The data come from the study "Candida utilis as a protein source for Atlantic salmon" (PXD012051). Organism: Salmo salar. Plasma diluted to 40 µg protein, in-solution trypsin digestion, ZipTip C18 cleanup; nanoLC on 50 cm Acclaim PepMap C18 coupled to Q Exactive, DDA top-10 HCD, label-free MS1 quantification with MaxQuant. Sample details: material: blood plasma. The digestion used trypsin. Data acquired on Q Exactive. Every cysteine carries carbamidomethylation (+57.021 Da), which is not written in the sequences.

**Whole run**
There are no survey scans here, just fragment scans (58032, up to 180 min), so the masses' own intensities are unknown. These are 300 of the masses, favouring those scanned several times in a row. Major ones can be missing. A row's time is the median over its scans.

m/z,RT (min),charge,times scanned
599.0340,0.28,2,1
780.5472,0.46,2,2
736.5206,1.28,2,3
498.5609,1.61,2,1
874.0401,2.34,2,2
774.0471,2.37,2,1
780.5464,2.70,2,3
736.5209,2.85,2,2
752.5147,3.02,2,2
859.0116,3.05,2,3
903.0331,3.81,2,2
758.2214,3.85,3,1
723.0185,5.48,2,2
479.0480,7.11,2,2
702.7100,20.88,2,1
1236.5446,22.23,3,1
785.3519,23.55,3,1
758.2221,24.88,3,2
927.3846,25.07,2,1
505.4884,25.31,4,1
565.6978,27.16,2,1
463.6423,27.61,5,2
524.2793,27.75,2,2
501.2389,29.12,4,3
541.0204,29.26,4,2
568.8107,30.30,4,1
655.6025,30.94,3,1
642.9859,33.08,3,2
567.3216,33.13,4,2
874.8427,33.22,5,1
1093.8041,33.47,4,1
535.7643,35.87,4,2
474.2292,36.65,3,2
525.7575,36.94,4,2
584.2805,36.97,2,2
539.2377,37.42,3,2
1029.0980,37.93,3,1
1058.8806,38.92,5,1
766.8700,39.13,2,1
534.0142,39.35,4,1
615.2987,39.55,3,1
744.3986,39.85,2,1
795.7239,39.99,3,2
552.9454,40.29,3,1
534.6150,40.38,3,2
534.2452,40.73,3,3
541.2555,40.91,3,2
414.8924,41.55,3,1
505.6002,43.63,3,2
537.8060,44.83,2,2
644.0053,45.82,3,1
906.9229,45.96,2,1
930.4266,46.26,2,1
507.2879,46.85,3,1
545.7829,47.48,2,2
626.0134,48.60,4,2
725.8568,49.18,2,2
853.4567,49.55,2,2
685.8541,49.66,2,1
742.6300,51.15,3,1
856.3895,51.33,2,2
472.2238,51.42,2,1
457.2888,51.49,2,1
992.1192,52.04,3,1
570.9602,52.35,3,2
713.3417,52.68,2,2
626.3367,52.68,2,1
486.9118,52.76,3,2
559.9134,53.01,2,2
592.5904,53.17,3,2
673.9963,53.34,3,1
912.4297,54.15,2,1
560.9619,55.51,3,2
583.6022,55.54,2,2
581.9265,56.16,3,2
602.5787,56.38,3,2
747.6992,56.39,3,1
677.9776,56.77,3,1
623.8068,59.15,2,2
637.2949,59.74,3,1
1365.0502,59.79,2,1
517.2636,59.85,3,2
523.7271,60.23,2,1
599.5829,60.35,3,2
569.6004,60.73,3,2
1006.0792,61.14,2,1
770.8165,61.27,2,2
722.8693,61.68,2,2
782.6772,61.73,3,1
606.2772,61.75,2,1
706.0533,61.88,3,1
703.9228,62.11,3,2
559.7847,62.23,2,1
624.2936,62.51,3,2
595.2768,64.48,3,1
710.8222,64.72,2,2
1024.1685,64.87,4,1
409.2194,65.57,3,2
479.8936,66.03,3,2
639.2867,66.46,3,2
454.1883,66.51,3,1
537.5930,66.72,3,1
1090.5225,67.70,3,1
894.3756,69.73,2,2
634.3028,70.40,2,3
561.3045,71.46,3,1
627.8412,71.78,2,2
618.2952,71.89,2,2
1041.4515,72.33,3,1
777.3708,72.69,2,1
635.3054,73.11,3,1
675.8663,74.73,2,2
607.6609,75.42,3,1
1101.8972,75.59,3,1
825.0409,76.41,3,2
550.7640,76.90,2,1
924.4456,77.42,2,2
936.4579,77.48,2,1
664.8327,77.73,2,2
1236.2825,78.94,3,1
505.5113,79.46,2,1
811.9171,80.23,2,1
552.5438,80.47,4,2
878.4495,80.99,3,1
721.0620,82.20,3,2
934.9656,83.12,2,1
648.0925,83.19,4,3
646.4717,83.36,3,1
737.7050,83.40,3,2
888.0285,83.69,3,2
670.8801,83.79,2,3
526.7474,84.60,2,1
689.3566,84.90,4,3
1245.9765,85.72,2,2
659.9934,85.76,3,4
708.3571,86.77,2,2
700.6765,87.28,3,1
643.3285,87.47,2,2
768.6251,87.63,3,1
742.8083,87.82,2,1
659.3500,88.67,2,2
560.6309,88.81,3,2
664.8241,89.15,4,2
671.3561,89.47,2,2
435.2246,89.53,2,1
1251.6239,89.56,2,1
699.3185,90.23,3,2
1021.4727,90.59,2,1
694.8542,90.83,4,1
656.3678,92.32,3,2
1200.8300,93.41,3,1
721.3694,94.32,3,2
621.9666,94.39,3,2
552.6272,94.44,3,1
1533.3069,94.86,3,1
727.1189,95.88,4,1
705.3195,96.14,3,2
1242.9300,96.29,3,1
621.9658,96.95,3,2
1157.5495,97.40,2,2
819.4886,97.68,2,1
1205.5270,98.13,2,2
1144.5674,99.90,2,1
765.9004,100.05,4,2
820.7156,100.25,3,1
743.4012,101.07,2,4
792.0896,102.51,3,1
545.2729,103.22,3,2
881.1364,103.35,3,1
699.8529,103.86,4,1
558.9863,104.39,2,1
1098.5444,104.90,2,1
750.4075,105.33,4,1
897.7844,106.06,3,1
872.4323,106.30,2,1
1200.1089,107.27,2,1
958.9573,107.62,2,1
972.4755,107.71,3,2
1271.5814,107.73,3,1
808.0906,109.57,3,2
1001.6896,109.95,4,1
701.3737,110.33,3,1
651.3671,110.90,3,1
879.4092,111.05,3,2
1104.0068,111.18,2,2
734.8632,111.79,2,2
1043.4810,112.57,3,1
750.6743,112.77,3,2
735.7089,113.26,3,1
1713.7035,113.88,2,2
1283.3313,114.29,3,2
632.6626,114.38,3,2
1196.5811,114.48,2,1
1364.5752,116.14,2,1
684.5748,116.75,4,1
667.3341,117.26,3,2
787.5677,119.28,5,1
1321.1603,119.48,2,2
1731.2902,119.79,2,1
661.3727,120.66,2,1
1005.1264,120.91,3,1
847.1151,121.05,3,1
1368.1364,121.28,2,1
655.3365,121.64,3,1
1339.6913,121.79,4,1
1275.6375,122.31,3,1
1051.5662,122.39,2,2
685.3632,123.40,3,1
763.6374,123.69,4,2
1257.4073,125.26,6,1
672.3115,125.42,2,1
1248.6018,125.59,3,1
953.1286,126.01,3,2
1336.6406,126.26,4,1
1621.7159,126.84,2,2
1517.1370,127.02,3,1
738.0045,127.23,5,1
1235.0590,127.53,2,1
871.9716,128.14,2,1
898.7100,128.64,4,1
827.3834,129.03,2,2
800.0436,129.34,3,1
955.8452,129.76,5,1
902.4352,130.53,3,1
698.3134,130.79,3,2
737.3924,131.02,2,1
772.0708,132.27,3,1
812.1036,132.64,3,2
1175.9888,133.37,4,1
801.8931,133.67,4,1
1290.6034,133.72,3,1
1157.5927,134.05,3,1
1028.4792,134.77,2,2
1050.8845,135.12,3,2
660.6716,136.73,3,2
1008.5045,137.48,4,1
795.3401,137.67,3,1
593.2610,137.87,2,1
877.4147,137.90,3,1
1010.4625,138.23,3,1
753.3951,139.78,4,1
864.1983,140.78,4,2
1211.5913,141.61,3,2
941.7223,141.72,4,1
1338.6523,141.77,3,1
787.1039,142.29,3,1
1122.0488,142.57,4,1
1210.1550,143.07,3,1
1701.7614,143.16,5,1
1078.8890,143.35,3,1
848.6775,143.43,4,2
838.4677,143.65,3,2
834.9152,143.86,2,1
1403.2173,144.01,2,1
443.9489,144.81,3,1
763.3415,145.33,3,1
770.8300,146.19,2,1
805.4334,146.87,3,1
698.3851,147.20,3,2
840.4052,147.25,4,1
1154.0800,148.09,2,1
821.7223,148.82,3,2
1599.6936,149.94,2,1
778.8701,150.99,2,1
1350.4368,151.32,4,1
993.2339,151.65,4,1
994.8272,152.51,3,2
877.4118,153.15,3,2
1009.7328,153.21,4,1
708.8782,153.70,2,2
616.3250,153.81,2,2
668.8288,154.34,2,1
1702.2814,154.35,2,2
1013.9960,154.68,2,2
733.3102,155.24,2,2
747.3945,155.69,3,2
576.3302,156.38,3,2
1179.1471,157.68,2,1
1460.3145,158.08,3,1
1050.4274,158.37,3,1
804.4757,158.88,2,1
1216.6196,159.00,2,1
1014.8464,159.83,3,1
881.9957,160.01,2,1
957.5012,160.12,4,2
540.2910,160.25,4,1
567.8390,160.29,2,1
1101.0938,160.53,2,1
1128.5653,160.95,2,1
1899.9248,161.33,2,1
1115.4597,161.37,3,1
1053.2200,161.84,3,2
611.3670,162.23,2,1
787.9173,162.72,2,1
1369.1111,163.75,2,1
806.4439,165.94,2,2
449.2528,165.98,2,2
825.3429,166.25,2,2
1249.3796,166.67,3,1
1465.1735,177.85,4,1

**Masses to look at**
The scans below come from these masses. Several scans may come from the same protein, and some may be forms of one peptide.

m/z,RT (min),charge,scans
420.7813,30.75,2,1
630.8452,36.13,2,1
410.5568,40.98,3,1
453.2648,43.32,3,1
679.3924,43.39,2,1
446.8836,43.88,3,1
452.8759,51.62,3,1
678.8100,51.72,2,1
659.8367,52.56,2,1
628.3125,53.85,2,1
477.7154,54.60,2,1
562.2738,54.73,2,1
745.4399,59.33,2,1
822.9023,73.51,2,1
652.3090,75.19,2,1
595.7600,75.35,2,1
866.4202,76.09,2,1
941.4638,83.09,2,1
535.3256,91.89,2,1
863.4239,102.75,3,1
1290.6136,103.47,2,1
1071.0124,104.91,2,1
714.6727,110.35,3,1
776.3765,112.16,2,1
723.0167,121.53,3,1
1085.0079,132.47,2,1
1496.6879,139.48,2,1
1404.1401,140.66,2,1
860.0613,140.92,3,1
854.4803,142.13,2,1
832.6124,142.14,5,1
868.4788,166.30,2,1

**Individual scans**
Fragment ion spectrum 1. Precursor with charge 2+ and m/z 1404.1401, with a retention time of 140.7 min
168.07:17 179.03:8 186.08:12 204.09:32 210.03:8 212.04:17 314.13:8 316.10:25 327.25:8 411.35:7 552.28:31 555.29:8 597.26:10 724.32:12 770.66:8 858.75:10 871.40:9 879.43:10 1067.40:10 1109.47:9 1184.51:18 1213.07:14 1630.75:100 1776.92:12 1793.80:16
Interpreted peaks: y4 = 552.28 | y6 +GD = 724.32 | y7 +F = 871.40 | y13 = 1630.75 | y14 +Y = 1793.80
Match: ASAQEWDILYPEQEYIFGDFTER
Confidence: toss-up
Other candidates: none found
Source protein: Inter-alpha-trypsin inhibitor heavy chain H3 (LOC106565822, A0A1S3LD30), if the peptide is right

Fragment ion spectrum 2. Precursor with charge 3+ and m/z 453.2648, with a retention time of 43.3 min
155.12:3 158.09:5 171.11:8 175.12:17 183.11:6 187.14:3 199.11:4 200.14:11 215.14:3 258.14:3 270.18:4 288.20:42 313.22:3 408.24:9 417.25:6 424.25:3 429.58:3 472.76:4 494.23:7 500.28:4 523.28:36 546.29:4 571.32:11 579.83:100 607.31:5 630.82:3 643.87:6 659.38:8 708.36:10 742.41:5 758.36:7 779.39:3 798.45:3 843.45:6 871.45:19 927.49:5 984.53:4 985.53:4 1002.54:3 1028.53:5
Interpreted peaks: y1 +R = 175.12 | y2 +L = 288.20 | y3 +E = 417.25 | y4 +E = 546.29 | y5 +L = 659.38 | y6++ +R = 408.24 | y7++ +E = 472.76 | y8++ +T = 523.28 | y9++ +L = 579.83 | y10++ +K = 643.87 | y10+++ = 429.58 | b2 +AK = 200.14 | b3 +L = 313.22 | y1-NH3 = 158.09 | y6-NH3 = 798.45 | y7-NH3 = 927.49 | y8-NH3 = 1028.53 | b2-NH3 = 183.11 | int. LT-CO = 187.14 | int. LT = 215.14 | int. LTER = 500.28
Match: AKLTERLEELR
Confidence: near certain
Other candidates: none found
Source protein: Apolipoprotein A-I isoform X1 (LOC100136573, A0A1S3NQ06)

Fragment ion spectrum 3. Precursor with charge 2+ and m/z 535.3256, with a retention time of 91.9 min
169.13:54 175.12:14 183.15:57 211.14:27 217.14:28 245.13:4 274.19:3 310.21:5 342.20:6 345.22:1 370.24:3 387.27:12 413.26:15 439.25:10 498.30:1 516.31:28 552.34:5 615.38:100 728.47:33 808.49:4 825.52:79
Interpreted peaks: y1 +R = 175.12 | y2 +V = 274.19 | y3 +I = 387.27 | y4 +E = 516.31 | y5 +V = 615.38 | y6 +I = 728.47 | y7 +P = 825.52 | y7++ = 413.26 | b2 +LM = 245.13 | y3-NH3 = 370.24 | y4-H2O = 498.30 | y7-NH3 = 808.49 | a2 = 217.14 | int. PI-CO = 183.15 | int. PI = 211.14 | int. PIV = 310.21 | int. IVE = 342.20 | int. PIVE = 439.25 | int. PIVEI = 552.34
Match: LMPIVEIVR
Confidence: near certain
Other candidates: none found
Source protein: Apolipoprotein A-I isoform X1 (LOC100136573, A0A1S3NQ06)

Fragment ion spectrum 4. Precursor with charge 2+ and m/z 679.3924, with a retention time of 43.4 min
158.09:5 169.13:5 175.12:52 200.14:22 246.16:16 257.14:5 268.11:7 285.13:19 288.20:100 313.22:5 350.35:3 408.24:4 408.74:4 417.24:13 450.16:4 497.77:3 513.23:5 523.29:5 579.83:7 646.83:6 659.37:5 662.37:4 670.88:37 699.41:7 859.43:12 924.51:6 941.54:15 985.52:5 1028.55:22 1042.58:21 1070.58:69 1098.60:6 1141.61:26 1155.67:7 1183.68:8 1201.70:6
Same neutral mass as scan 2, at another charge and at about the same time. The peaks in common include that scan's b3, y1, y2, y3, y5, y6++, y8++ and y9++.
Interpreted peaks: y1 +R = 175.12 | y2 +L = 288.20 | y3 +E = 417.24 | y5 +LE = 659.37 | y6++ +R = 408.24 | y8++ +TE = 523.29 | y9++ +L = 579.83 | b2 +AK = 200.14 | b3 +L = 313.22 | b6 +TER = 699.41 | b8 +LE = 941.54 | b9 +E = 1070.58 | y1-NH3 = 158.09 | y9-NH3 = 1141.61 | b8-NH3 = 924.51 | a9 = 1042.58 | p-NH3++ = 670.88
Match: AKLTERLEELR
Confidence: near certain
Other candidates: none found
Source protein: Apolipoprotein A-I isoform X1 (LOC100136573, A0A1S3NQ06)

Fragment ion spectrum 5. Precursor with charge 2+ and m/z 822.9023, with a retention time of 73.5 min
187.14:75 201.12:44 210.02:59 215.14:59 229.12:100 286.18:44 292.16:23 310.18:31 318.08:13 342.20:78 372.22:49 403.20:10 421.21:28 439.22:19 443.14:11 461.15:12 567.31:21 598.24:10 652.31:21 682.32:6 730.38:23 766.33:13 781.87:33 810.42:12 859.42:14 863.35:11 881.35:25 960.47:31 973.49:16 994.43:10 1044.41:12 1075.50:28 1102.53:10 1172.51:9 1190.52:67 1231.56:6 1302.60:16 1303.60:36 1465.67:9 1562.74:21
Interpreted peaks: y2 +YK = 310.18 | y3 +E = 439.22 | y4 +K = 567.31 | y5 +Y = 730.38 | y6 +E = 859.42 | y7 +T = 960.47 | y8 +D = 1075.50 | y9 +D = 1190.52 | y10 +L = 1303.60 | y10++ = 652.31 | b2 +ID = 229.12 | b3 +L = 342.20 | y2-H2O = 292.16 | y3-H2O = 421.21 | y9-H2O = 1172.51 | a2 = 201.12 | int. DDTE = 461.15
Match: IDLLDDTEYKEYK
Confidence: near certain
Other candidates: none found
Source protein: Apolipoprotein A-I isoform X1 (LOC100136573, A0A1S3NQ06)

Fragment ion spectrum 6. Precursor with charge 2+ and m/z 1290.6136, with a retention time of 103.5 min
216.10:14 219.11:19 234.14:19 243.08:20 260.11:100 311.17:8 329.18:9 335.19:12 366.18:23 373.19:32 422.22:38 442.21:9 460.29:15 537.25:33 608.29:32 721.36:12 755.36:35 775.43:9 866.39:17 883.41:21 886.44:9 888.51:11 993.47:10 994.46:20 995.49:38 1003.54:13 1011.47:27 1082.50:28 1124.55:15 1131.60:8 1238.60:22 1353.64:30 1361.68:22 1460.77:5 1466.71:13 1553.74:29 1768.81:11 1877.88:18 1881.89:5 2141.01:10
Interpreted peaks: y2 +SK = 234.14 | y3 +T = 335.19 | y4 +S = 422.22 | y5 +D = 537.25 | y6 +A = 608.29 | y7 +F = 755.36 | y8 +Q = 883.41 | y9 +Q = 1011.47 | y10 +L = 1124.55 | y11 +N = 1238.60 | y12 +D = 1353.64 | y13 +L = 1466.71 | y14 +S = 1553.74 | y16 +SQ = 1768.81 | y17 +L = 1881.89 | y8-NH3 = 866.39 | y9-H2O = 993.47 | y9-NH3 = 994.46 | int. SQ = 216.10 | int. FA = 219.11 | int. QLS-H2O = 311.17 | int. QLS = 329.18
Match: EYKM[Oxidation]QLSQSLDNLQQFADSTSK selected as M+3
Confidence: near certain
Other candidates: none found
Source protein: Apolipoprotein A-I isoform X1 (LOC100136573, A0A1S3NQ06)

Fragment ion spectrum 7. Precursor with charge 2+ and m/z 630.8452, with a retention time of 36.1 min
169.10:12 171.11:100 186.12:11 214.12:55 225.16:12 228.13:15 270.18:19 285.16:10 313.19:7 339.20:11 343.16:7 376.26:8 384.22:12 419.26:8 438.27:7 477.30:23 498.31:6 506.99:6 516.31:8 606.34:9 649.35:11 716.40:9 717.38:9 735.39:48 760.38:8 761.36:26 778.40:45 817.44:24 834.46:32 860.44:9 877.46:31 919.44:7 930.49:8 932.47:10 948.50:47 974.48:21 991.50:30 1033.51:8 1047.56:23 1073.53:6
Interpreted peaks: y3 +KTK = 376.26 | y4 +T = 477.30 | y5 +E = 606.34 | y6 +E = 735.39 | y7 +V = 834.46 | y8 +N = 948.50 | y9 +V = 1047.56 | b2 +[Carbamyl]-VA = 214.12 | b3 +V = 313.19 | y6-H2O = 717.38 | y7-NH3 = 817.44 | y8-H2O = 930.49 | a2 = 186.12 | int. AV = 171.11 | int. AVN = 285.16 | int. NVE = 343.16 | int. AVNV = 384.22
Match: [Carbamyl]-VAVNVEETKTK
Confidence: likely
Other candidates: VAVNVEETK[Carbamyl]TK [long shot]
Source protein: Apolipoprotein A-I isoform X1 (LOC100136573, A0A1S3NQ06)

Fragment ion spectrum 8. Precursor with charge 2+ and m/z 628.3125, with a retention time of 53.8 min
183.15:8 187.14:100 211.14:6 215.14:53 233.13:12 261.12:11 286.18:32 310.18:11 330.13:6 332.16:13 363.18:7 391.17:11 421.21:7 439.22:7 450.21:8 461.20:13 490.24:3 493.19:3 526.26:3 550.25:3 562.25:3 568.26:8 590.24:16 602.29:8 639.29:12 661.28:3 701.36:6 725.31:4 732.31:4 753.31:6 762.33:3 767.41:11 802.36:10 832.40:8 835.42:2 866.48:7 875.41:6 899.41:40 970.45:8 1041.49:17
Interpreted peaks: y2 +YK = 310.18 | y3 +E = 439.22 | y4 +E = 568.26 | y6 +YA = 802.36 | y7 +P = 899.41 | y7++ = 450.21 | y8 +A = 970.45 | y9 +A = 1041.49 | b2 +TL = 215.14 | b3 +A = 286.18 | y3-H2O = 421.21 | y4-H2O = 550.25 | a2 = 187.14 | int. PY-CO = 233.13 | int. PY = 261.12 | int. AEE = 330.13 | int. APY = 332.16 | int. PYAE = 461.20 | int. YAEE = 493.19 | int. PYAEE = 590.24 | int. PYAEEY = 753.31
Match: TLAAPYAEEYK
Confidence: near certain
Other candidates: none found
Source protein: Apolipoprotein A-I isoform X1 (LOC100136573, A0A1S3NQ06)

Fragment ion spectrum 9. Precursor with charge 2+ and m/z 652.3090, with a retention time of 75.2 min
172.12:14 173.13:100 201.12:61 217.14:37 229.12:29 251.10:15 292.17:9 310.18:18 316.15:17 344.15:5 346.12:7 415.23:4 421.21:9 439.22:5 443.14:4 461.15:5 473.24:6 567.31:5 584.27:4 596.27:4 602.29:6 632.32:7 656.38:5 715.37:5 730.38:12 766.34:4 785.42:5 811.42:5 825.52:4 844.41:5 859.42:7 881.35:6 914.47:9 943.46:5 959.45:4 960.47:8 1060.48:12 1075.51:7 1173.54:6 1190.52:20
Compared with scan 5, the neutral mass is about 341.19 Da lighter. Shared peaks include scan 5's b2, y2, y3, y4, y5, y6, y7 and y9.
Interpreted peaks: y2 +YK = 310.18 | y3 +E = 439.22 | y4 +K = 567.31 | y5 +Y = 730.38 | y6 +E = 859.42 | y7 +T = 960.47 | y9 +DD = 1190.52 | b2 +LD = 229.12 | b3 +D = 344.15 | y2-H2O = 292.17 | y3-H2O = 421.21 | a2 = 201.12 | a3 = 316.15 | int. DTE = 346.12 | int. DDTE = 461.15 | int. YKEY = 584.27
Match: LDDTEYKEYK
Confidence: near certain
Other candidates: none found
Source protein: Apolipoprotein A-I isoform X1 (LOC100136573, A0A1S3NQ06)

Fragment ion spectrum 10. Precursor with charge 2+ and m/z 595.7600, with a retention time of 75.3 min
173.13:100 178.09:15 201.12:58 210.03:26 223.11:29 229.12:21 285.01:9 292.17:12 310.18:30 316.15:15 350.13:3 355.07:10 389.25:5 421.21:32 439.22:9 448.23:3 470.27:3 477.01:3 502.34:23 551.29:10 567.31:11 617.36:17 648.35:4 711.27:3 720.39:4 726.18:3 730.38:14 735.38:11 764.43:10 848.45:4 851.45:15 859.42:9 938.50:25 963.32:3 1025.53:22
Against scan 9, this peptide measures about 113.10 Da lighter. Shared peaks include scan 9's y2, y3, y4, y5 and y6.
Interpreted peaks: y2 +YK = 310.18 | y3 +E = 439.22 | y4 +K = 567.31 | y5 +Y = 730.38 | y6 +E = 859.42 | y2-H2O = 292.17 | y3-H2O = 421.21
Match: DDTEYKEYK
Confidence: near certain
Other candidates: none found
Source protein: Apolipoprotein A-I isoform X1 (LOC100136573, A0A1S3NQ06)

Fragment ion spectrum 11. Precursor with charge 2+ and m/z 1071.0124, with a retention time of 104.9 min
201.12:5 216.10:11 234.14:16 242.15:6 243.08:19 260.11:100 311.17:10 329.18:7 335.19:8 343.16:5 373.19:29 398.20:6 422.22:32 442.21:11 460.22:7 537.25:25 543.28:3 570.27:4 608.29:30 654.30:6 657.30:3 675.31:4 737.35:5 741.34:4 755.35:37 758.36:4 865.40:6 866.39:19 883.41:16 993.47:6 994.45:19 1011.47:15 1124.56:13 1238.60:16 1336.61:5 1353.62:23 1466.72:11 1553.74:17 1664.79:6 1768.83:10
Interpreted peaks: y2 +SK = 234.14 | y3 +T = 335.19 | y4 +S = 422.22 | y5 +D = 537.25 | y6 +A = 608.29 | y7 +F = 755.35 | y8 +Q = 883.41 | y9 +Q = 1011.47 | y10 +L = 1124.56 | y11 +N = 1238.60 | y12 +D = 1353.62 | y13 +L = 1466.72 | y14 +S = 1553.74 | y16 +SQ = 1768.83 | b2 +MQ = 260.11 | b3 +L = 373.19 | b4 +S = 460.22 | b6 +QS = 675.31 | y7-H2O = 737.35 | y8-H2O = 865.40 | y8-NH3 = 866.39 | y9-H2O = 993.47 | y9-NH3 = 994.45 | y12-NH3 = 1336.61 | y15-NH3 = 1664.79 | b2-NH3 = 243.08 | b4-H2O = 442.21 | b5-H2O = 570.27 | b6-H2O = 657.30 | int. LS = 201.12 | int. SQ = 216.10 | int. QL = 242.15 | int. QLS-H2O = 311.17 | int. QLS = 329.18 | int. LDN = 343.16
Match: MQLSQSLDNLQQFADSTSK
Confidence: near certain
Other candidates: none found
Source protein: Apolipoprotein A-I isoform X1 (LOC100136573, A0A1S3NQ06)

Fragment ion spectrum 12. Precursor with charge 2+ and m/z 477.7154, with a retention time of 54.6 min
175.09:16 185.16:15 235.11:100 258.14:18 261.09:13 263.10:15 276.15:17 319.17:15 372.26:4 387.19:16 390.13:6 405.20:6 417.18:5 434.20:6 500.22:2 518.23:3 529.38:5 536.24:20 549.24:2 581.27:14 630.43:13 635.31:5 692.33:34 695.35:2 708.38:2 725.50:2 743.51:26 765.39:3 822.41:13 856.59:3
Interpreted peaks: y2 +EK = 276.15 | y3 +E = 405.20 | y4 +M = 536.24 | y5 +V = 635.31 | y6 +G = 692.33 | b2 +DF = 263.10 | y2-H2O = 258.14 | y3-H2O = 387.19 | y4-H2O = 518.23 | a2 = 235.11 | int. ME = 261.09 | int. MEE = 390.13 | int. GVME = 417.18
Match: DFGVMEEK
Confidence: near certain
Other candidates: none found
Source protein: Complement C1q subcomponent subunit B (LOC106597563, A0A1S3QRS8)

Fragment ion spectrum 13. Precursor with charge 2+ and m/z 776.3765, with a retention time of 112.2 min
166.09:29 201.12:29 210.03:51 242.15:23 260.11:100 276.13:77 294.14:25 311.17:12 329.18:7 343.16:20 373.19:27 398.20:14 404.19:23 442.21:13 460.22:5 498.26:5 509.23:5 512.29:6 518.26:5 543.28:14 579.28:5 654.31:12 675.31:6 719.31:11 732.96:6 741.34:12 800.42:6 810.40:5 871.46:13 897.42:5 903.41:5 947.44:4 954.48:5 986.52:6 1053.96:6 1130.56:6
Against scan 11, the neutral mass is about 589.27 Da lighter. Recurring here: scan 11's b2, b3, b4 and b6. Shifted by that mass: scan 11's y7 to 166.09 (y1 here), y8 to 294.14 (y2 here).
Interpreted peaks: y1 +F = 166.09 | y2 +Q = 294.14 | b2 +MQ = 260.11 | b3 +L = 373.19 | b4 +S = 460.22 | b6 +QS = 675.31 | y2-H2O = 276.13 | y3-H2O = 404.19 | y4-NH3 = 518.26 | y8-NH3 = 947.44 | b4-H2O = 442.21 | int. QLS-H2O = 311.17 | int. QLS = 329.18 | int. LDN = 343.16
Match: MQLSQSLDNLQQF
Confidence: near certain
Other candidates: none found
Source protein: Apolipoprotein A-I isoform X1 (LOC100136573, A0A1S3NQ06)

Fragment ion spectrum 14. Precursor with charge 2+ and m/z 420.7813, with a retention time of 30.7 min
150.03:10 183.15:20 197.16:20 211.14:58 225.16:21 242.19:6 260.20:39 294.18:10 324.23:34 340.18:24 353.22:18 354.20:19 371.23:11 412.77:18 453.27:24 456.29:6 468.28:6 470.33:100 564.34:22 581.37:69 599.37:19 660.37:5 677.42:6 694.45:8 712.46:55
Interpreted peaks: y2 +IK = 260.20 | y4 +PL = 470.33 | y5 +E = 599.37 | y6 +L = 712.46 | b2 +KL = 242.19 | b3 +E = 371.23 | b4 +P = 468.28 | b5 +L = 581.37 | b6 +I = 694.45 | b2-NH3 = 225.16 | b3-H2O = 353.22 | b3-NH3 = 354.20 | b5-NH3 = 564.34 | b6-NH3 = 677.42 | int. PL-CO = 183.15 | int. PL = 211.14 | int. PLI = 324.23 | int. LEP = 340.18 | int. LEPL = 453.27
Match: KLEPLIK
Confidence: near certain
Other candidates: none found
Source protein: Apolipoprotein A-I isoform X1 (LOC100136573, A0A1S3NQ06)

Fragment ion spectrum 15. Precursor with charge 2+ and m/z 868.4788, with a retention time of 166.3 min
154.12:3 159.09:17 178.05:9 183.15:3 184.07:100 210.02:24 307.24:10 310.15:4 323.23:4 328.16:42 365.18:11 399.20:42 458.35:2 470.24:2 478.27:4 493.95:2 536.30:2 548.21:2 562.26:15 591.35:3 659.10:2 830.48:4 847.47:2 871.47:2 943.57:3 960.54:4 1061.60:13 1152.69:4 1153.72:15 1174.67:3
Interpreted peaks: y3 +SMK = 365.18 | y4 +L = 478.27 | y5 +L = 591.35 | y7 +QQ = 847.47 | y9 +TI = 1061.60 | b2 +[Formyl]-LW = 328.16 | b3 +A = 399.20 | b4 +Y = 562.26 | b2-H2O = 310.15 | b7-H2O = 871.47 | imm. W = 159.09
Match: [Formyl]-LWAYLTIQQLLSMK
Confidence: very likely
Other candidates: none found
Source protein: Inter-alpha-trypsin inhibitor heavy chain H3 (LOC106565822, A0A1S3LD30)

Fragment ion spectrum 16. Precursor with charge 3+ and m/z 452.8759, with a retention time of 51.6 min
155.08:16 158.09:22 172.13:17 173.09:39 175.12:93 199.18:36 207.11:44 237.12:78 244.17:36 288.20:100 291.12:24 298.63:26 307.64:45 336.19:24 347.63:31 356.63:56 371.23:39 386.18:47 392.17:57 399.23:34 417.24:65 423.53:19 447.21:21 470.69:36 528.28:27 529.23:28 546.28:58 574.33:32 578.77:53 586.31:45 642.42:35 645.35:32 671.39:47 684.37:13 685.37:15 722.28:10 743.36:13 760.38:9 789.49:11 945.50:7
Interpreted peaks: y1 +R = 175.12 | y2 +L = 288.20 | y3 +E = 417.24 | y4 +E = 546.28 | y5 +V = 645.35 | y8++ +MKD[Cation:Ca] = 529.23 | y9++ +V = 578.77 | y9+++ = 386.18 | b6++ = 356.63 | b8++ +VE = 470.69 | y1-NH3 = 158.09 | y3-H2O = 399.23 | y4-H2O = 528.28 | b6-H2O++ = 347.63 | a2 = 173.09
Match: AEVMKDVEELR plus a calcium ion in place of two protons (+37.947 Da), site not determined
Confidence: very likely
Other candidates: none found
Source protein: Apolipoprotein A-I isoform X1 (LOC100136573, A0A1S3NQ06)

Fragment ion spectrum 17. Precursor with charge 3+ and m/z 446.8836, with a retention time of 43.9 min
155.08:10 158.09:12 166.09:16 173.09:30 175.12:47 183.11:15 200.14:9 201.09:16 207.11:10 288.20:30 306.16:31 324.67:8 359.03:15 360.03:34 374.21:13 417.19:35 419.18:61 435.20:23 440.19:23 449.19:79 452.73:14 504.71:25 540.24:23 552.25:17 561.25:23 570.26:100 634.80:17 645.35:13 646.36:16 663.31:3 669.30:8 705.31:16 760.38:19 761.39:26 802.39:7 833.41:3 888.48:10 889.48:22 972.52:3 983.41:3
Interpreted peaks: y1 +R = 175.12 | y2 +M = 306.16 | y3 +E = 435.20 | y7++ = 449.19 | y9++ +IE = 570.26 | b2 +AK = 200.14 | b8++ = 452.73 | y1-NH3 = 158.09 | y3-H2O = 417.19 | y7-H2O++ = 440.19 | y8-H2O++ = 504.71 | y9-H2O++ = 561.25 | b2-NH3 = 183.11
Match: AKIEPVVEEMR + a calcium ion in place of two protons (+37.947 Da) (site open)
Confidence: very likely
Other candidates: none found
Source protein: Apolipoprotein A-I isoform X1 (LOC100136573, A0A1S3NQ06)

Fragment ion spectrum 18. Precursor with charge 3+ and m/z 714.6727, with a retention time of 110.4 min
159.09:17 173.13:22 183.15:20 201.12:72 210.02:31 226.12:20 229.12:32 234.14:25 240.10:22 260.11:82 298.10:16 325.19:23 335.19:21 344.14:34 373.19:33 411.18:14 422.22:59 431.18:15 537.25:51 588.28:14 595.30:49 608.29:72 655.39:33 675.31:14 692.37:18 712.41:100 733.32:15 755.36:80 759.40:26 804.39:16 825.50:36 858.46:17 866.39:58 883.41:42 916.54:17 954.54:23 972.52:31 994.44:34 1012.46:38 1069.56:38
Relative to scan 11, this peptide measures about 0.99 Da heavier. The peaks in common include scan 11's b6, y2, y3, y4, y5, y6, y7 and y8. Shifted by that mass: that scan's y9 to 1012.46.
Interpreted peaks: y2 +SK = 234.14 | y3 +T = 335.19 | y4 +S = 422.22 | y5 +D = 537.25 | y6 +A = 608.29 | y7 +F = 755.36 | y8 +Q = 883.41 | y9 +Q[Deamidated] = 1012.46 | b2 +MQ = 260.11 | b3 +L = 373.19 | b5 +SQ = 588.28 | b6 +S = 675.31 | y3-H2O++ = 159.09 | y8-NH3 = 866.39 | y9-H2O = 994.44 | int. LS-CO = 173.13 | int. LS = 201.12 | int. LD = 229.12
Match: MQLSQSLDNLQ[Deamidated]QFADSTSK
Confidence: very likely
Other candidates: MQLSQSLDN[Deamidated]LQQFADSTSK [long shot]
Source protein: Apolipoprotein A-I isoform X1 (LOC100136573, A0A1S3NQ06)

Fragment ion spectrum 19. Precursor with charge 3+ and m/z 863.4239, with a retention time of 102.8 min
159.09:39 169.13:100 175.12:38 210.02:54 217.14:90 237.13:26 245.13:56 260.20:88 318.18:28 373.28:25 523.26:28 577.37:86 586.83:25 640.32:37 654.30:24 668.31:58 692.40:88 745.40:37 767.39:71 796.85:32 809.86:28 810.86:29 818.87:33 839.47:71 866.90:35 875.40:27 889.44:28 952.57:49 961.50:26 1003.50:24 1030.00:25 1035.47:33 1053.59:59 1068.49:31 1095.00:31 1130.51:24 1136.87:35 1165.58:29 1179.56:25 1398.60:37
Interpreted peaks: y2 +LK = 260.20 | y3 +L = 373.28 | y5 +GF = 577.37 | y6 +N[Deamidated] = 692.40 | y7 +F = 839.47 | y9 +TI = 1053.59 | b2 +LM = 245.13 | b6 = 668.31 | b7 +V = 767.39 | b9 +WD = 1068.49 | b12 +SEN = 1398.60 | b14++ +HT = 818.87 | b15++ +I = 875.40 | y10-H2O++ = 586.83 | b14-H2O++ = 809.86 | b15-NH3++ = 866.90 | a2 = 217.14 | a6 = 640.32 | int. HV = 237.13 | int. GFL = 318.18 | imm. W = 159.09
Match: LMANTHVWDSENHTIFN[Deamidated]GFLLK
Confidence: near certain
Other candidates: none found
Source protein: Complement C1q subcomponent subunit B (LOC106597563, A0A1S3QRS8)

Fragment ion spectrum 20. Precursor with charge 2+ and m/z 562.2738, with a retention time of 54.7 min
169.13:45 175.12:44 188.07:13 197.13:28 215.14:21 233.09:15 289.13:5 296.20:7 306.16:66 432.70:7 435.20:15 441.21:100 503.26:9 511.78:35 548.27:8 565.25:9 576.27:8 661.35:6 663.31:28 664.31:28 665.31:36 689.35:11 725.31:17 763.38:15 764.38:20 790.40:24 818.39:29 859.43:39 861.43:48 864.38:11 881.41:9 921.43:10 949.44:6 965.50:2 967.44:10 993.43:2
Relative to scan 17, the neutral mass is about 215.10 Da lighter. The peaks in common include scan 17's y1, y2 and y3.
Interpreted peaks: y1 +R = 175.12 | y2 +M = 306.16 | y3 +E = 435.20 | y5 +VE = 663.31 | y7 +PV = 859.43 | b6 = 689.35 | b7 +E = 818.39 | b8 +M = 949.44 | y2-NH3 = 289.13 | y8-NH3 = 993.43 | a6 = 661.35 | a7 = 790.40 | a8 = 921.43 | int. PVV = 296.20
Match: IEPVVEEMR plus a sodium ion in place of a proton (+21.982 Da), site not determined
Confidence: very likely
Other candidates: none found
Source protein: Apolipoprotein A-I isoform X1 (LOC100136573, A0A1S3NQ06)

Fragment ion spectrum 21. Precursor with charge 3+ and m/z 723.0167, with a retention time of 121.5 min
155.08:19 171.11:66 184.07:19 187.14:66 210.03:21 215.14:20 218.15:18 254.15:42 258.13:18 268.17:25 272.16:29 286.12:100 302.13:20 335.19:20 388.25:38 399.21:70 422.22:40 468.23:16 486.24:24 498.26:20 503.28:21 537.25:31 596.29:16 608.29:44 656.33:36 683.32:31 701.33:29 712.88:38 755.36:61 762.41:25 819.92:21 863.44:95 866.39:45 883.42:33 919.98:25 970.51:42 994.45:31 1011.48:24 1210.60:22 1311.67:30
Compared with scan 11, the neutral mass is about 26.02 Da heavier. Shared peaks include that scan's y3, y4, y5, y6, y7, y8 and y9. Shifted by that mass: that scan's b2 to 286.12, b3 to 399.21, b4 to 486.24, b6 to 701.33.
Interpreted peaks: y3 +TSK = 335.19 | y4 +S = 422.22 | y5 +D = 537.25 | y6 +A = 608.29 | y7 +F = 755.36 | y8 +Q = 883.42 | y9 +Q = 1011.48 | b2 +[Delta:H(2)C(2)]-MQ = 286.12 | b3 +L = 399.21 | b4 +S = 486.24 | b6 +QS = 701.33 | y8-NH3 = 866.39 | y9-NH3 = 994.45 | b4-H2O = 468.23 | b5-H2O = 596.29 | b6-H2O = 683.32 | a2 = 258.13
Match: [Delta:H(2)C(2)]-MQLSQSLDNLQQFADSTSK
Confidence: very likely
Other candidates: none found
Source protein: Apolipoprotein A-I isoform X1 (LOC100136573, A0A1S3NQ06)

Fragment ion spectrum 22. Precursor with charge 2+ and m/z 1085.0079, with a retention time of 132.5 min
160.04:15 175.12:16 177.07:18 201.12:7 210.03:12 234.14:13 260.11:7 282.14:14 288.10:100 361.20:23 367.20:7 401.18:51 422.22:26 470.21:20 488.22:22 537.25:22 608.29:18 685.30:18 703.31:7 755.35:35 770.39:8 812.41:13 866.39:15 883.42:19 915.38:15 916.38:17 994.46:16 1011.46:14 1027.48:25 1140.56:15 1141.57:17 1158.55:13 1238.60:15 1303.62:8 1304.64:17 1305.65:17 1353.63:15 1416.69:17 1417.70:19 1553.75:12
Relative to scan 11, this peptide measures about 27.99 Da heavier. The peaks in common include scan 11's y5, y6, y7, y8, y9, y11, y12 and y14. Moved by the same mass: scan 11's b2 to 288.10, b3 to 401.18, b4 to 488.22, b6 to 703.31.
Interpreted peaks: y2 +SK = 234.14 | y4 +ST = 422.22 | y5 +D = 537.25 | y6 +A = 608.29 | y7 +F = 755.35 | y8 +Q = 883.42 | y9 +Q = 1011.46 | y11 +NL = 1238.60 | y12 +D = 1353.63 | y14 +SL = 1553.75 | b1 +[Formyl]-M = 160.04 | b2 +Q = 288.10 | b3 +L = 401.18 | b4 +S = 488.22 | b6 +QS = 703.31 | b10 = 1158.55 | y8-NH3 = 866.39 | y9-NH3 = 994.46 | b4-H2O = 470.21 | b6-H2O = 685.30 | a2 = 260.11 | int. LS = 201.12
Match: [Formyl]-MQLSQSLDNLQQFADSTSK
Confidence: very likely
Other candidates: none found
Source protein: Apolipoprotein A-I isoform X1 (LOC100136573, A0A1S3NQ06)

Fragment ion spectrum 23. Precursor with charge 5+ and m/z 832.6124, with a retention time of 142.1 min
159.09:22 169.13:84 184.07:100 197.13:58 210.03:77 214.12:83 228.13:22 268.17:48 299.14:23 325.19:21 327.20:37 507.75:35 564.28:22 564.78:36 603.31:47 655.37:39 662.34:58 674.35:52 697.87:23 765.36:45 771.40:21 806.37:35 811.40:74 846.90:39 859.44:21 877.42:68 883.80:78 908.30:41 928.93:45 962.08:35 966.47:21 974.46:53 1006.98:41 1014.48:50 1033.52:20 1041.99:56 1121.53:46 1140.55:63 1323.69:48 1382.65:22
Interpreted peaks: y6 = 603.31 | y7 +A = 674.35 | y8 +H = 811.40 | y9 +Y = 974.46 | y10 +F = 1121.53 | y12 +NF = 1382.65 | y13++ +F = 765.36 | y14++ +Y = 846.90 | y18++ = 1041.99 | b2 +NV = 214.12 | b3 +I = 327.20 | b6 +TNI = 655.37 | b10 = 1033.52 | int. VAG = 228.13 | int. APV = 268.17 | int. PVAG = 325.19
Match: NVITNIGSAYNPSTGVFAAPVAGVYYFNFFYHAGGNEVK selected as M+3
Confidence: very likely
Other candidates: none found
Source protein: Complement C1q subcomponent subunit B (LOC106597563, A0A1S3QRS8)

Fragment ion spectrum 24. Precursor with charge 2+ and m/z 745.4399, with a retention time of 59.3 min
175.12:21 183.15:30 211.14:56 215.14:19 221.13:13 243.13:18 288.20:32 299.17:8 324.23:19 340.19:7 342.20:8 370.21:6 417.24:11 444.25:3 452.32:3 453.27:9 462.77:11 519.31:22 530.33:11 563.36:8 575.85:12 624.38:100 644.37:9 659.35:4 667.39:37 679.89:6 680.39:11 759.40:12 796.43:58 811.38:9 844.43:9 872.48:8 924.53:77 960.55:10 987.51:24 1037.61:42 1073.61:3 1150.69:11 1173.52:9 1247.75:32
Interpreted peaks: y1 +R = 175.12 | y2 +L = 288.20 | y3 +E = 417.24 | y4 +I = 530.33 | y5 +H = 667.39 | y6 +E = 796.43 | y7 +K = 924.53 | y7++ = 462.77 | y8 +I = 1037.61 | y8++ = 519.31 | y9 +L = 1150.69 | y9++ = 575.85 | y10 +P = 1247.75 | y10++ = 624.38 | b2 +LE = 243.13 | b3 +P = 340.19 | b4 +L = 453.27 | b8 = 960.55 | y11-H2O++ = 679.89 | y11-NH3++ = 680.39 | a2 = 215.14 | int. PL-CO = 183.15 | int. PL = 211.14 | int. PLI = 324.23 | int. PLIK = 452.32
Match: LEPLIKEHIELR
Confidence: near certain
Other candidates: none found
Source protein: Apolipoprotein A-I isoform X1 (LOC100136573, A0A1S3NQ06)

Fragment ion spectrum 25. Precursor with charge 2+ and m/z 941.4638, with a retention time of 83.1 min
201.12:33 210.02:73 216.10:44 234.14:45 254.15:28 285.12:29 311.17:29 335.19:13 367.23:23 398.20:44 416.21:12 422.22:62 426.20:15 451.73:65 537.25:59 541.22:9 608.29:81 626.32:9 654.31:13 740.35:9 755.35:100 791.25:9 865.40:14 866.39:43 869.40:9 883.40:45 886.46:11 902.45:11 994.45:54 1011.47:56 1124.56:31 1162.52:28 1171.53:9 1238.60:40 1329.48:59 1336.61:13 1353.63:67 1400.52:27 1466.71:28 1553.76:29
Against scan 11, the neutral mass is about 259.10 Da lighter. Shared peaks include that scan's y7, y8, y9, y10, y11, y12, y13 and y14. Moved by the same mass: that scan's b4 to 201.12 (b2 here), b6 to 416.21 (b4 here).
Interpreted peaks: y2 +SK = 234.14 | y3 +T = 335.19 | y4 +S = 422.22 | y5 +D = 537.25 | y6 +A = 608.29 | y7 +F = 755.35 | y8 +Q = 883.40 | y9 +Q = 1011.47 | y10 +L = 1124.56 | y11 +N = 1238.60 | y12 +D = 1353.63 | y13 +L = 1466.71 | y14 +S = 1553.76 | b2 +LS = 201.12 | b4 +QS = 416.21 | y8-H2O = 865.40 | y8-NH3 = 866.39 | y9-NH3 = 994.45 | y12-NH3 = 1336.61 | b3-H2O = 311.17 | b4-H2O = 398.20 | b6-H2O = 626.32 | b7-H2O = 740.35 | int. SQ = 216.10
Match: LSQSLDNLQQFADSTSK
Confidence: near certain
Other candidates: none found
Source protein: Apolipoprotein A-I isoform X1 (LOC100136573, A0A1S3NQ06)

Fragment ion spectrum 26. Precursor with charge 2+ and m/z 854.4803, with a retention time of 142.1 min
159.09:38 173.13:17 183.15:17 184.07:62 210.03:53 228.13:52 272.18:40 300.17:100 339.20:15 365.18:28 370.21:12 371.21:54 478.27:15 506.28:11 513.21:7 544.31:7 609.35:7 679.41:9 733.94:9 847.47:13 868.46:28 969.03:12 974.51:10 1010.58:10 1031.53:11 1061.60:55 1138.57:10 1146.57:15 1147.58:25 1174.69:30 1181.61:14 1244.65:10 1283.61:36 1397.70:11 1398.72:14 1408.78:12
Compared with scan 15, this peptide measures about 28.00 Da lighter. The peaks in common include that scan's y3, y4, y7 and y9. Shifted by that mass: scan 15's b2 to 300.17, b3 to 371.21.
Interpreted peaks: y3 +SMK = 365.18 | y4 +L = 478.27 | y7 +QQL = 847.47 | y9 +TI = 1061.60 | y10 +L = 1174.69 | y12 +AY = 1408.78 | b2 +LW = 300.17 | b3 +A = 371.21 | a2 = 272.18 | int. IQQ = 370.21 | imm. W = 159.09
Match: LWAYLTIQQLLSMK
Confidence: near certain
Other candidates: none found
Source protein: Inter-alpha-trypsin inhibitor heavy chain H3 (LOC106565822, A0A1S3LD30)

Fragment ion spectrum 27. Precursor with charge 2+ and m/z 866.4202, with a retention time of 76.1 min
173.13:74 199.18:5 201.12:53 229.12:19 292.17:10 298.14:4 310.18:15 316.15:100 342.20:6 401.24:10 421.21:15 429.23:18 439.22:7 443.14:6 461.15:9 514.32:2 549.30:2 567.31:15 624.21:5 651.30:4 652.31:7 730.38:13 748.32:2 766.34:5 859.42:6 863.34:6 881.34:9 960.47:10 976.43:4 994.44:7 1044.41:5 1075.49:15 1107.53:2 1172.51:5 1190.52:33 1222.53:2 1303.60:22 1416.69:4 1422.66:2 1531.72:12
Compared with scan 5, this peptide measures about 87.04 Da heavier. Recurring here: that scan's y4, y5, y6, y7, y8, y9, y10 and y10++. Shifted by that mass: that scan's b2 to 316.15 (b3 here), b3 to 429.23 (b4 here).
Interpreted peaks: y2 +YK = 310.18 | y3 +E = 439.22 | y4 +K = 567.31 | y5 +Y = 730.38 | y6 +E = 859.42 | y7 +T = 960.47 | y8 +D = 1075.49 | y9 +D = 1190.52 | y10 +L = 1303.60 | y10++ = 652.31 | y11 +L = 1416.69 | y12 +D = 1531.72 | b2 +SI = 201.12 | b3 +D = 316.15 | b4 +L = 429.23 | b12 = 1422.66 | y2-H2O = 292.17 | y3-H2O = 421.21 | y4-H2O = 549.30 | y9-H2O = 1172.51 | b3-H2O = 298.14 | a2 = 173.13 | a4 = 401.24 | int. ID = 229.12 | int. IDL = 342.20 | int. DDTE = 461.15
Match: SIDLLDDTEYKEYK
Confidence: near certain
Other candidates: none found
Source protein: Apolipoprotein A-I isoform X1 (LOC100136573, A0A1S3NQ06)

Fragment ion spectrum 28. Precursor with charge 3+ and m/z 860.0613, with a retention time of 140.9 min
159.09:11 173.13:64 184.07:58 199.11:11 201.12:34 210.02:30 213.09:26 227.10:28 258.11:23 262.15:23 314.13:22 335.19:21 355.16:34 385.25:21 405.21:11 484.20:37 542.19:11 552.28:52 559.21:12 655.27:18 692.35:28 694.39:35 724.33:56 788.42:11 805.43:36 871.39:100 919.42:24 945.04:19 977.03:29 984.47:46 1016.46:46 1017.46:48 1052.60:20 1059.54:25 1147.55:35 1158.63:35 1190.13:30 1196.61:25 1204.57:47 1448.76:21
Interpreted peaks: y3 +TER = 405.21 | y4 +F = 552.28 | y6 +GD = 724.33 | y7 +F = 871.39 | y8 +I = 984.47 | y9 +Y = 1147.55 | b2 +QE = 258.11 | b4 +WD = 559.21 | b4-NH3 = 542.19 | b5-NH3 = 655.27 | int. PEQ = 355.16 | int. PEQE = 484.20 | imm. W = 159.09
Match: QEWDILYPEQEYIFGDFTER
Confidence: very likely
Other candidates: none found
Source protein: Inter-alpha-trypsin inhibitor heavy chain H3 (LOC106565822, A0A1S3LD30)

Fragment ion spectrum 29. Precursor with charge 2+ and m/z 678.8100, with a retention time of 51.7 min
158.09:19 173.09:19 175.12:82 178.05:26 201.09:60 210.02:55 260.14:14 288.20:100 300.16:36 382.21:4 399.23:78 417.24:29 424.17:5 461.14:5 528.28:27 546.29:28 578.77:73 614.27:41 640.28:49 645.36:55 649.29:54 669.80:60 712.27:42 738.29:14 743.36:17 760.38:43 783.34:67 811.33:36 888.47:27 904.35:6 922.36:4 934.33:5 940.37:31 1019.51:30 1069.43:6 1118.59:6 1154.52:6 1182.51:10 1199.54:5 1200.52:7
The same neutral mass as scan 16, in a different charge state and at about the same time. A modification may sit on another residue here, which would move the fragments between the two sites. Shared peaks include that scan's y1, y2, y3, y4 and y5.
Interpreted peaks: y1 +R = 175.12 | y2 +L = 288.20 | y3 +E = 417.24 | y4 +E = 546.29 | y5 +V = 645.36 | y6 +D = 760.38 | y7 +K = 888.47 | y8 +M = 1019.51 | y9 +V = 1118.59 | b6 = 712.27 | b7 +V = 811.33 | b8 +E = 940.37 | b10 +EL = 1182.51 | y1-NH3 = 158.09 | y3-H2O = 399.23 | y4-H2O = 528.28 | y6-NH3 = 743.36 | b8-H2O = 922.36 | a7 = 783.34 | p-H2O++ = 669.80 | int. MK = 260.14
Match: AEVMKDVEELR and a calcium ion in place of two protons (+37.947 Da), position not fixed by the fragments
Confidence: very likely
Other candidates: none found
Source protein: Apolipoprotein A-I isoform X1 (LOC100136573, A0A1S3NQ06)

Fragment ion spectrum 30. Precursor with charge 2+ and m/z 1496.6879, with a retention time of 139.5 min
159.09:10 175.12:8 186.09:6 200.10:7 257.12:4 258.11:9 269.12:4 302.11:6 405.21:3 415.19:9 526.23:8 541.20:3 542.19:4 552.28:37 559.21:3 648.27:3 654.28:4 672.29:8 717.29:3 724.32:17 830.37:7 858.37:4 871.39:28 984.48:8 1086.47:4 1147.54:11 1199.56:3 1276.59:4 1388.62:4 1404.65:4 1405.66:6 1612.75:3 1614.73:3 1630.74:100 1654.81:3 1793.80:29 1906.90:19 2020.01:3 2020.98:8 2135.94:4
Compared with scan 28, the neutral mass is about 414.20 Da heavier. Recurring here: scan 28's y3, y4, y6, y7, y8 and y9. Moved by the same mass: that scan's b2 to 672.29 (b7 here).
Interpreted peaks: y1 +R = 175.12 | y3 +TE = 405.21 | y4 +F = 552.28 | y6 +GD = 724.32 | y7 +F = 871.39 | y8 +I = 984.48 | y9 +Y = 1147.54 | y10 +E = 1276.59 | y11 +Q = 1404.65 | y13 +PE = 1630.74 | y14 +Y = 1793.80 | y15 +L = 1906.90 | b2 +GQ = 186.09 | b3 +A = 257.12 | b5 +SA = 415.19 | b7 +QE = 672.29 | b8 +W = 858.37 | b10 +DI = 1086.47 | b11 +L = 1199.56 | y13-H2O = 1612.75 | b6-NH3 = 526.23 | b7-H2O = 654.28 | int. QA = 200.10 | int. QE = 258.11 | int. WD = 302.11 | int. QEWD = 559.21 | imm. W = 159.09 | y11 13C = 1405.66
Match: GQASAQEWDILYPEQEYIFGDFTER
Confidence: near certain
Other candidates: none found
Source protein: Inter-alpha-trypsin inhibitor heavy chain H3 (LOC106565822, A0A1S3LD30)

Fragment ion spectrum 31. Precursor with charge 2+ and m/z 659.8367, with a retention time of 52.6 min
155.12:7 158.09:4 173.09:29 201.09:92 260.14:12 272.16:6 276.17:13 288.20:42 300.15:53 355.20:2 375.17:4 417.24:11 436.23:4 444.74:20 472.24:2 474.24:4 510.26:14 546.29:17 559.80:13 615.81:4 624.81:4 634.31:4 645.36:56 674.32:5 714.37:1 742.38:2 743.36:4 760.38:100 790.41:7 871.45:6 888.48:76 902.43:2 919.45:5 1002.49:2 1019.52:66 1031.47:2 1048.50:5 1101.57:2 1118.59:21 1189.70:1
Relative to scan 29, this peptide measures about 37.95 Da lighter. The peaks in common include that scan's y2, y3, y4, y5, y6, y7, y8 and y9. Shifted by that mass: that scan's b6 to 674.32, b8 to 902.43.
Interpreted peaks: y2 +LR = 288.20 | y3 +E = 417.24 | y4 +E = 546.29 | y5 +V = 645.36 | y6 +D = 760.38 | y7 +K = 888.48 | y7++ = 444.74 | y8 +M = 1019.52 | y8++ = 510.26 | y9 +V = 1118.59 | y9++ = 559.80 | b2 +AE = 201.09 | b3 +V = 300.15 | b6 +MKD = 674.32 | b8 +VE = 902.43 | b9 +E = 1031.47 | y1-NH3 = 158.09 | y6-H2O = 742.38 | y6-NH3 = 743.36 | y7-NH3 = 871.45 | y7-NH3++ = 436.23 | y8-NH3 = 1002.49 | y9-NH3 = 1101.57 | a2 = 173.09 | a3 = 272.16 | int. MK = 260.14 | int. MKD = 375.17 | int. KDVE = 472.24 | int. VMKD = 474.24
Match: AEVMKDVEELR
Confidence: near certain
Other candidates: none found
Source protein: Apolipoprotein A-I isoform X1 (LOC100136573, A0A1S3NQ06)

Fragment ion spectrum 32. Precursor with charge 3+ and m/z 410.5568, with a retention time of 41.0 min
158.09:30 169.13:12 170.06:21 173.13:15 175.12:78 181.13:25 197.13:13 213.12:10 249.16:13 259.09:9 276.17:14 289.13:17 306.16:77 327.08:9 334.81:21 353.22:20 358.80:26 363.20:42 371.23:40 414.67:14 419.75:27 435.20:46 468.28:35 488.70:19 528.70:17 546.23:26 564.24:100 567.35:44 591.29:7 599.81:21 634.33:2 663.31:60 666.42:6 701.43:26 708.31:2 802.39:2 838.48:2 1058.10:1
Relative to scan 20, the neutral mass is about 106.12 Da heavier. Shared peaks include that scan's y1, y2, y3 and y5.
Interpreted peaks: y1 +R = 175.12 | y2 +M = 306.16 | y3 +E = 435.20 | y4 +E = 564.24 | y5 +V = 663.31 | b3 +KIE = 371.23 | b4 +P = 468.28 | b5 +V = 567.35 | b6 +V = 666.42 | y1-NH3 = 158.09 | y2-NH3 = 289.13 | y4-H2O = 546.23 | b3-H2O = 353.22 | int. PV-CO = 169.13 | int. PV = 197.13 | int. EE = 259.09
Match: KIEPVVEEMR
Confidence: near certain
Other candidates: none found
Source protein: Apolipoprotein A-I isoform X1 (LOC100136573, A0A1S3NQ06)

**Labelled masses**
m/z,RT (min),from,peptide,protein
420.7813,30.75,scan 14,KLEPLIK,Apolipoprotein A-I isoform X1 (A0A1S3NQ06)
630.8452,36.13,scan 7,[Carbamyl]-VAVNVEETKTK (site uncertain),Apolipoprotein A-I isoform X1 (A0A1S3NQ06)
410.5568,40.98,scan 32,KIEPVVEEMR,Apolipoprotein A-I isoform X1 (A0A1S3NQ06)
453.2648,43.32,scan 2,AKLTERLEELR,Apolipoprotein A-I isoform X1 (A0A1S3NQ06)
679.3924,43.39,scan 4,AKLTERLEELR,Apolipoprotein A-I isoform X1 (A0A1S3NQ06)
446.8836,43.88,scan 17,AKIEPVVEEMR with a calcium ion in place of two protons (+37.947 Da); the site is not settled,Apolipoprotein A-I isoform X1 (A0A1S3NQ06)
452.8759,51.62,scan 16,AEVMKDVEELR with a calcium ion in place of two protons (+37.947 Da) (unlocalised),Apolipoprotein A-I isoform X1 (A0A1S3NQ06)
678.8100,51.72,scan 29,AEVMKDVEELR with a calcium ion in place of two protons (+37.947 Da); the site is not settled,Apolipoprotein A-I isoform X1 (A0A1S3NQ06)
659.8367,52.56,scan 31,AEVMKDVEELR,Apolipoprotein A-I isoform X1 (A0A1S3NQ06)
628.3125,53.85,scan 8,TLAAPYAEEYK,Apolipoprotein A-I isoform X1 (A0A1S3NQ06)
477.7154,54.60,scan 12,DFGVMEEK,Complement C1q subcomponent subunit B (A0A1S3QRS8)
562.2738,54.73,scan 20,"IEPVVEEMR plus a sodium ion in place of a proton (+21.982 Da), site not determined",Apolipoprotein A-I isoform X1 (A0A1S3NQ06)
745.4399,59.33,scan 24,LEPLIKEHIELR,Apolipoprotein A-I isoform X1 (A0A1S3NQ06)
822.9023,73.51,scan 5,IDLLDDTEYKEYK,Apolipoprotein A-I isoform X1 (A0A1S3NQ06)
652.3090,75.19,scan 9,LDDTEYKEYK,Apolipoprotein A-I isoform X1 (A0A1S3NQ06)
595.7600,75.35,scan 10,DDTEYKEYK,Apolipoprotein A-I isoform X1 (A0A1S3NQ06)
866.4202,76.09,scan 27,SIDLLDDTEYKEYK,Apolipoprotein A-I isoform X1 (A0A1S3NQ06)
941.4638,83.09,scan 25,LSQSLDNLQQFADSTSK,Apolipoprotein A-I isoform X1 (A0A1S3NQ06)
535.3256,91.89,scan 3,LMPIVEIVR,Apolipoprotein A-I isoform X1 (A0A1S3NQ06)
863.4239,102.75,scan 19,LMANTHVWDSENHTIFN[Deamidated]GFLLK,Complement C1q subcomponent subunit B (A0A1S3QRS8)
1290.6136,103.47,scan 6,EYKM[Oxidation]QLSQSLDNLQQFADSTSK selected as M+3,Apolipoprotein A-I isoform X1 (A0A1S3NQ06)
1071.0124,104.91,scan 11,MQLSQSLDNLQQFADSTSK,Apolipoprotein A-I isoform X1 (A0A1S3NQ06)
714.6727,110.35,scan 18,MQLSQSLDNLQ[Deamidated]QFADSTSK (site uncertain),Apolipoprotein A-I isoform X1 (A0A1S3NQ06)
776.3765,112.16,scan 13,MQLSQSLDNLQQF,Apolipoprotein A-I isoform X1 (A0A1S3NQ06)
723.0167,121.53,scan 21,[Delta:H(2)C(2)]-MQLSQSLDNLQQFADSTSK,Apolipoprotein A-I isoform X1 (A0A1S3NQ06)
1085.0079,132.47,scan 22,[Formyl]-MQLSQSLDNLQQFADSTSK,Apolipoprotein A-I isoform X1 (A0A1S3NQ06)
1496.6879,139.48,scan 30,GQASAQEWDILYPEQEYIFGDFTER,Inter-alpha-trypsin inhibitor heavy chain H3 (A0A1S3LD30)
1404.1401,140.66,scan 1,ASAQEWDILYPEQEYIFGDFTER (uncertain),"Inter-alpha-trypsin inhibitor heavy chain H3 (A0A1S3LD30), if the peptide is right"
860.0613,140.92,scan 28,QEWDILYPEQEYIFGDFTER,Inter-alpha-trypsin inhibitor heavy chain H3 (A0A1S3LD30)
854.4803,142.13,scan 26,LWAYLTIQQLLSMK,Inter-alpha-trypsin inhibitor heavy chain H3 (A0A1S3LD30)
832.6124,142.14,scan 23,NVITNIGSAYNPSTGVFAAPVAGVYYFNFFYHAGGNEVK selected as M+3,Complement C1q subcomponent subunit B (A0A1S3QRS8)
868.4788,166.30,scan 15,[Formyl]-LWAYLTIQQLLSMK,Inter-alpha-trypsin inhibitor heavy chain H3 (A0A1S3LD30)

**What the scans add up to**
- Scans 2, 3, 4, 5, 6, 7, 8, 9, 10, 11, 13, 14, 16, 17, 18, 20, 21, 22, 24, 25, 27, 29, 31 and 32: 18 peptides of Apolipoprotein A-I isoform X1 (LOC100136573, A0A1S3NQ06). These scans cover residues 50-82, 104-114, 138-150, 159-169 and 172-213 of its 262 residues.
- Scans 12, 19 and 23: 3 peptides of Complement C1q subcomponent subunit B (LOC106597563, A0A1S3QRS8). These scans cover residues 53-60, 118-156 and 201-222 of its 224 residues.
- Scans 15, 26, 28 and 30: 3 peptides of Inter-alpha-trypsin inhibitor heavy chain H3 (LOC106565822, A0A1S3LD30). These scans cover residues 542-580 of its 909 residues. Scan 1 may belong here too.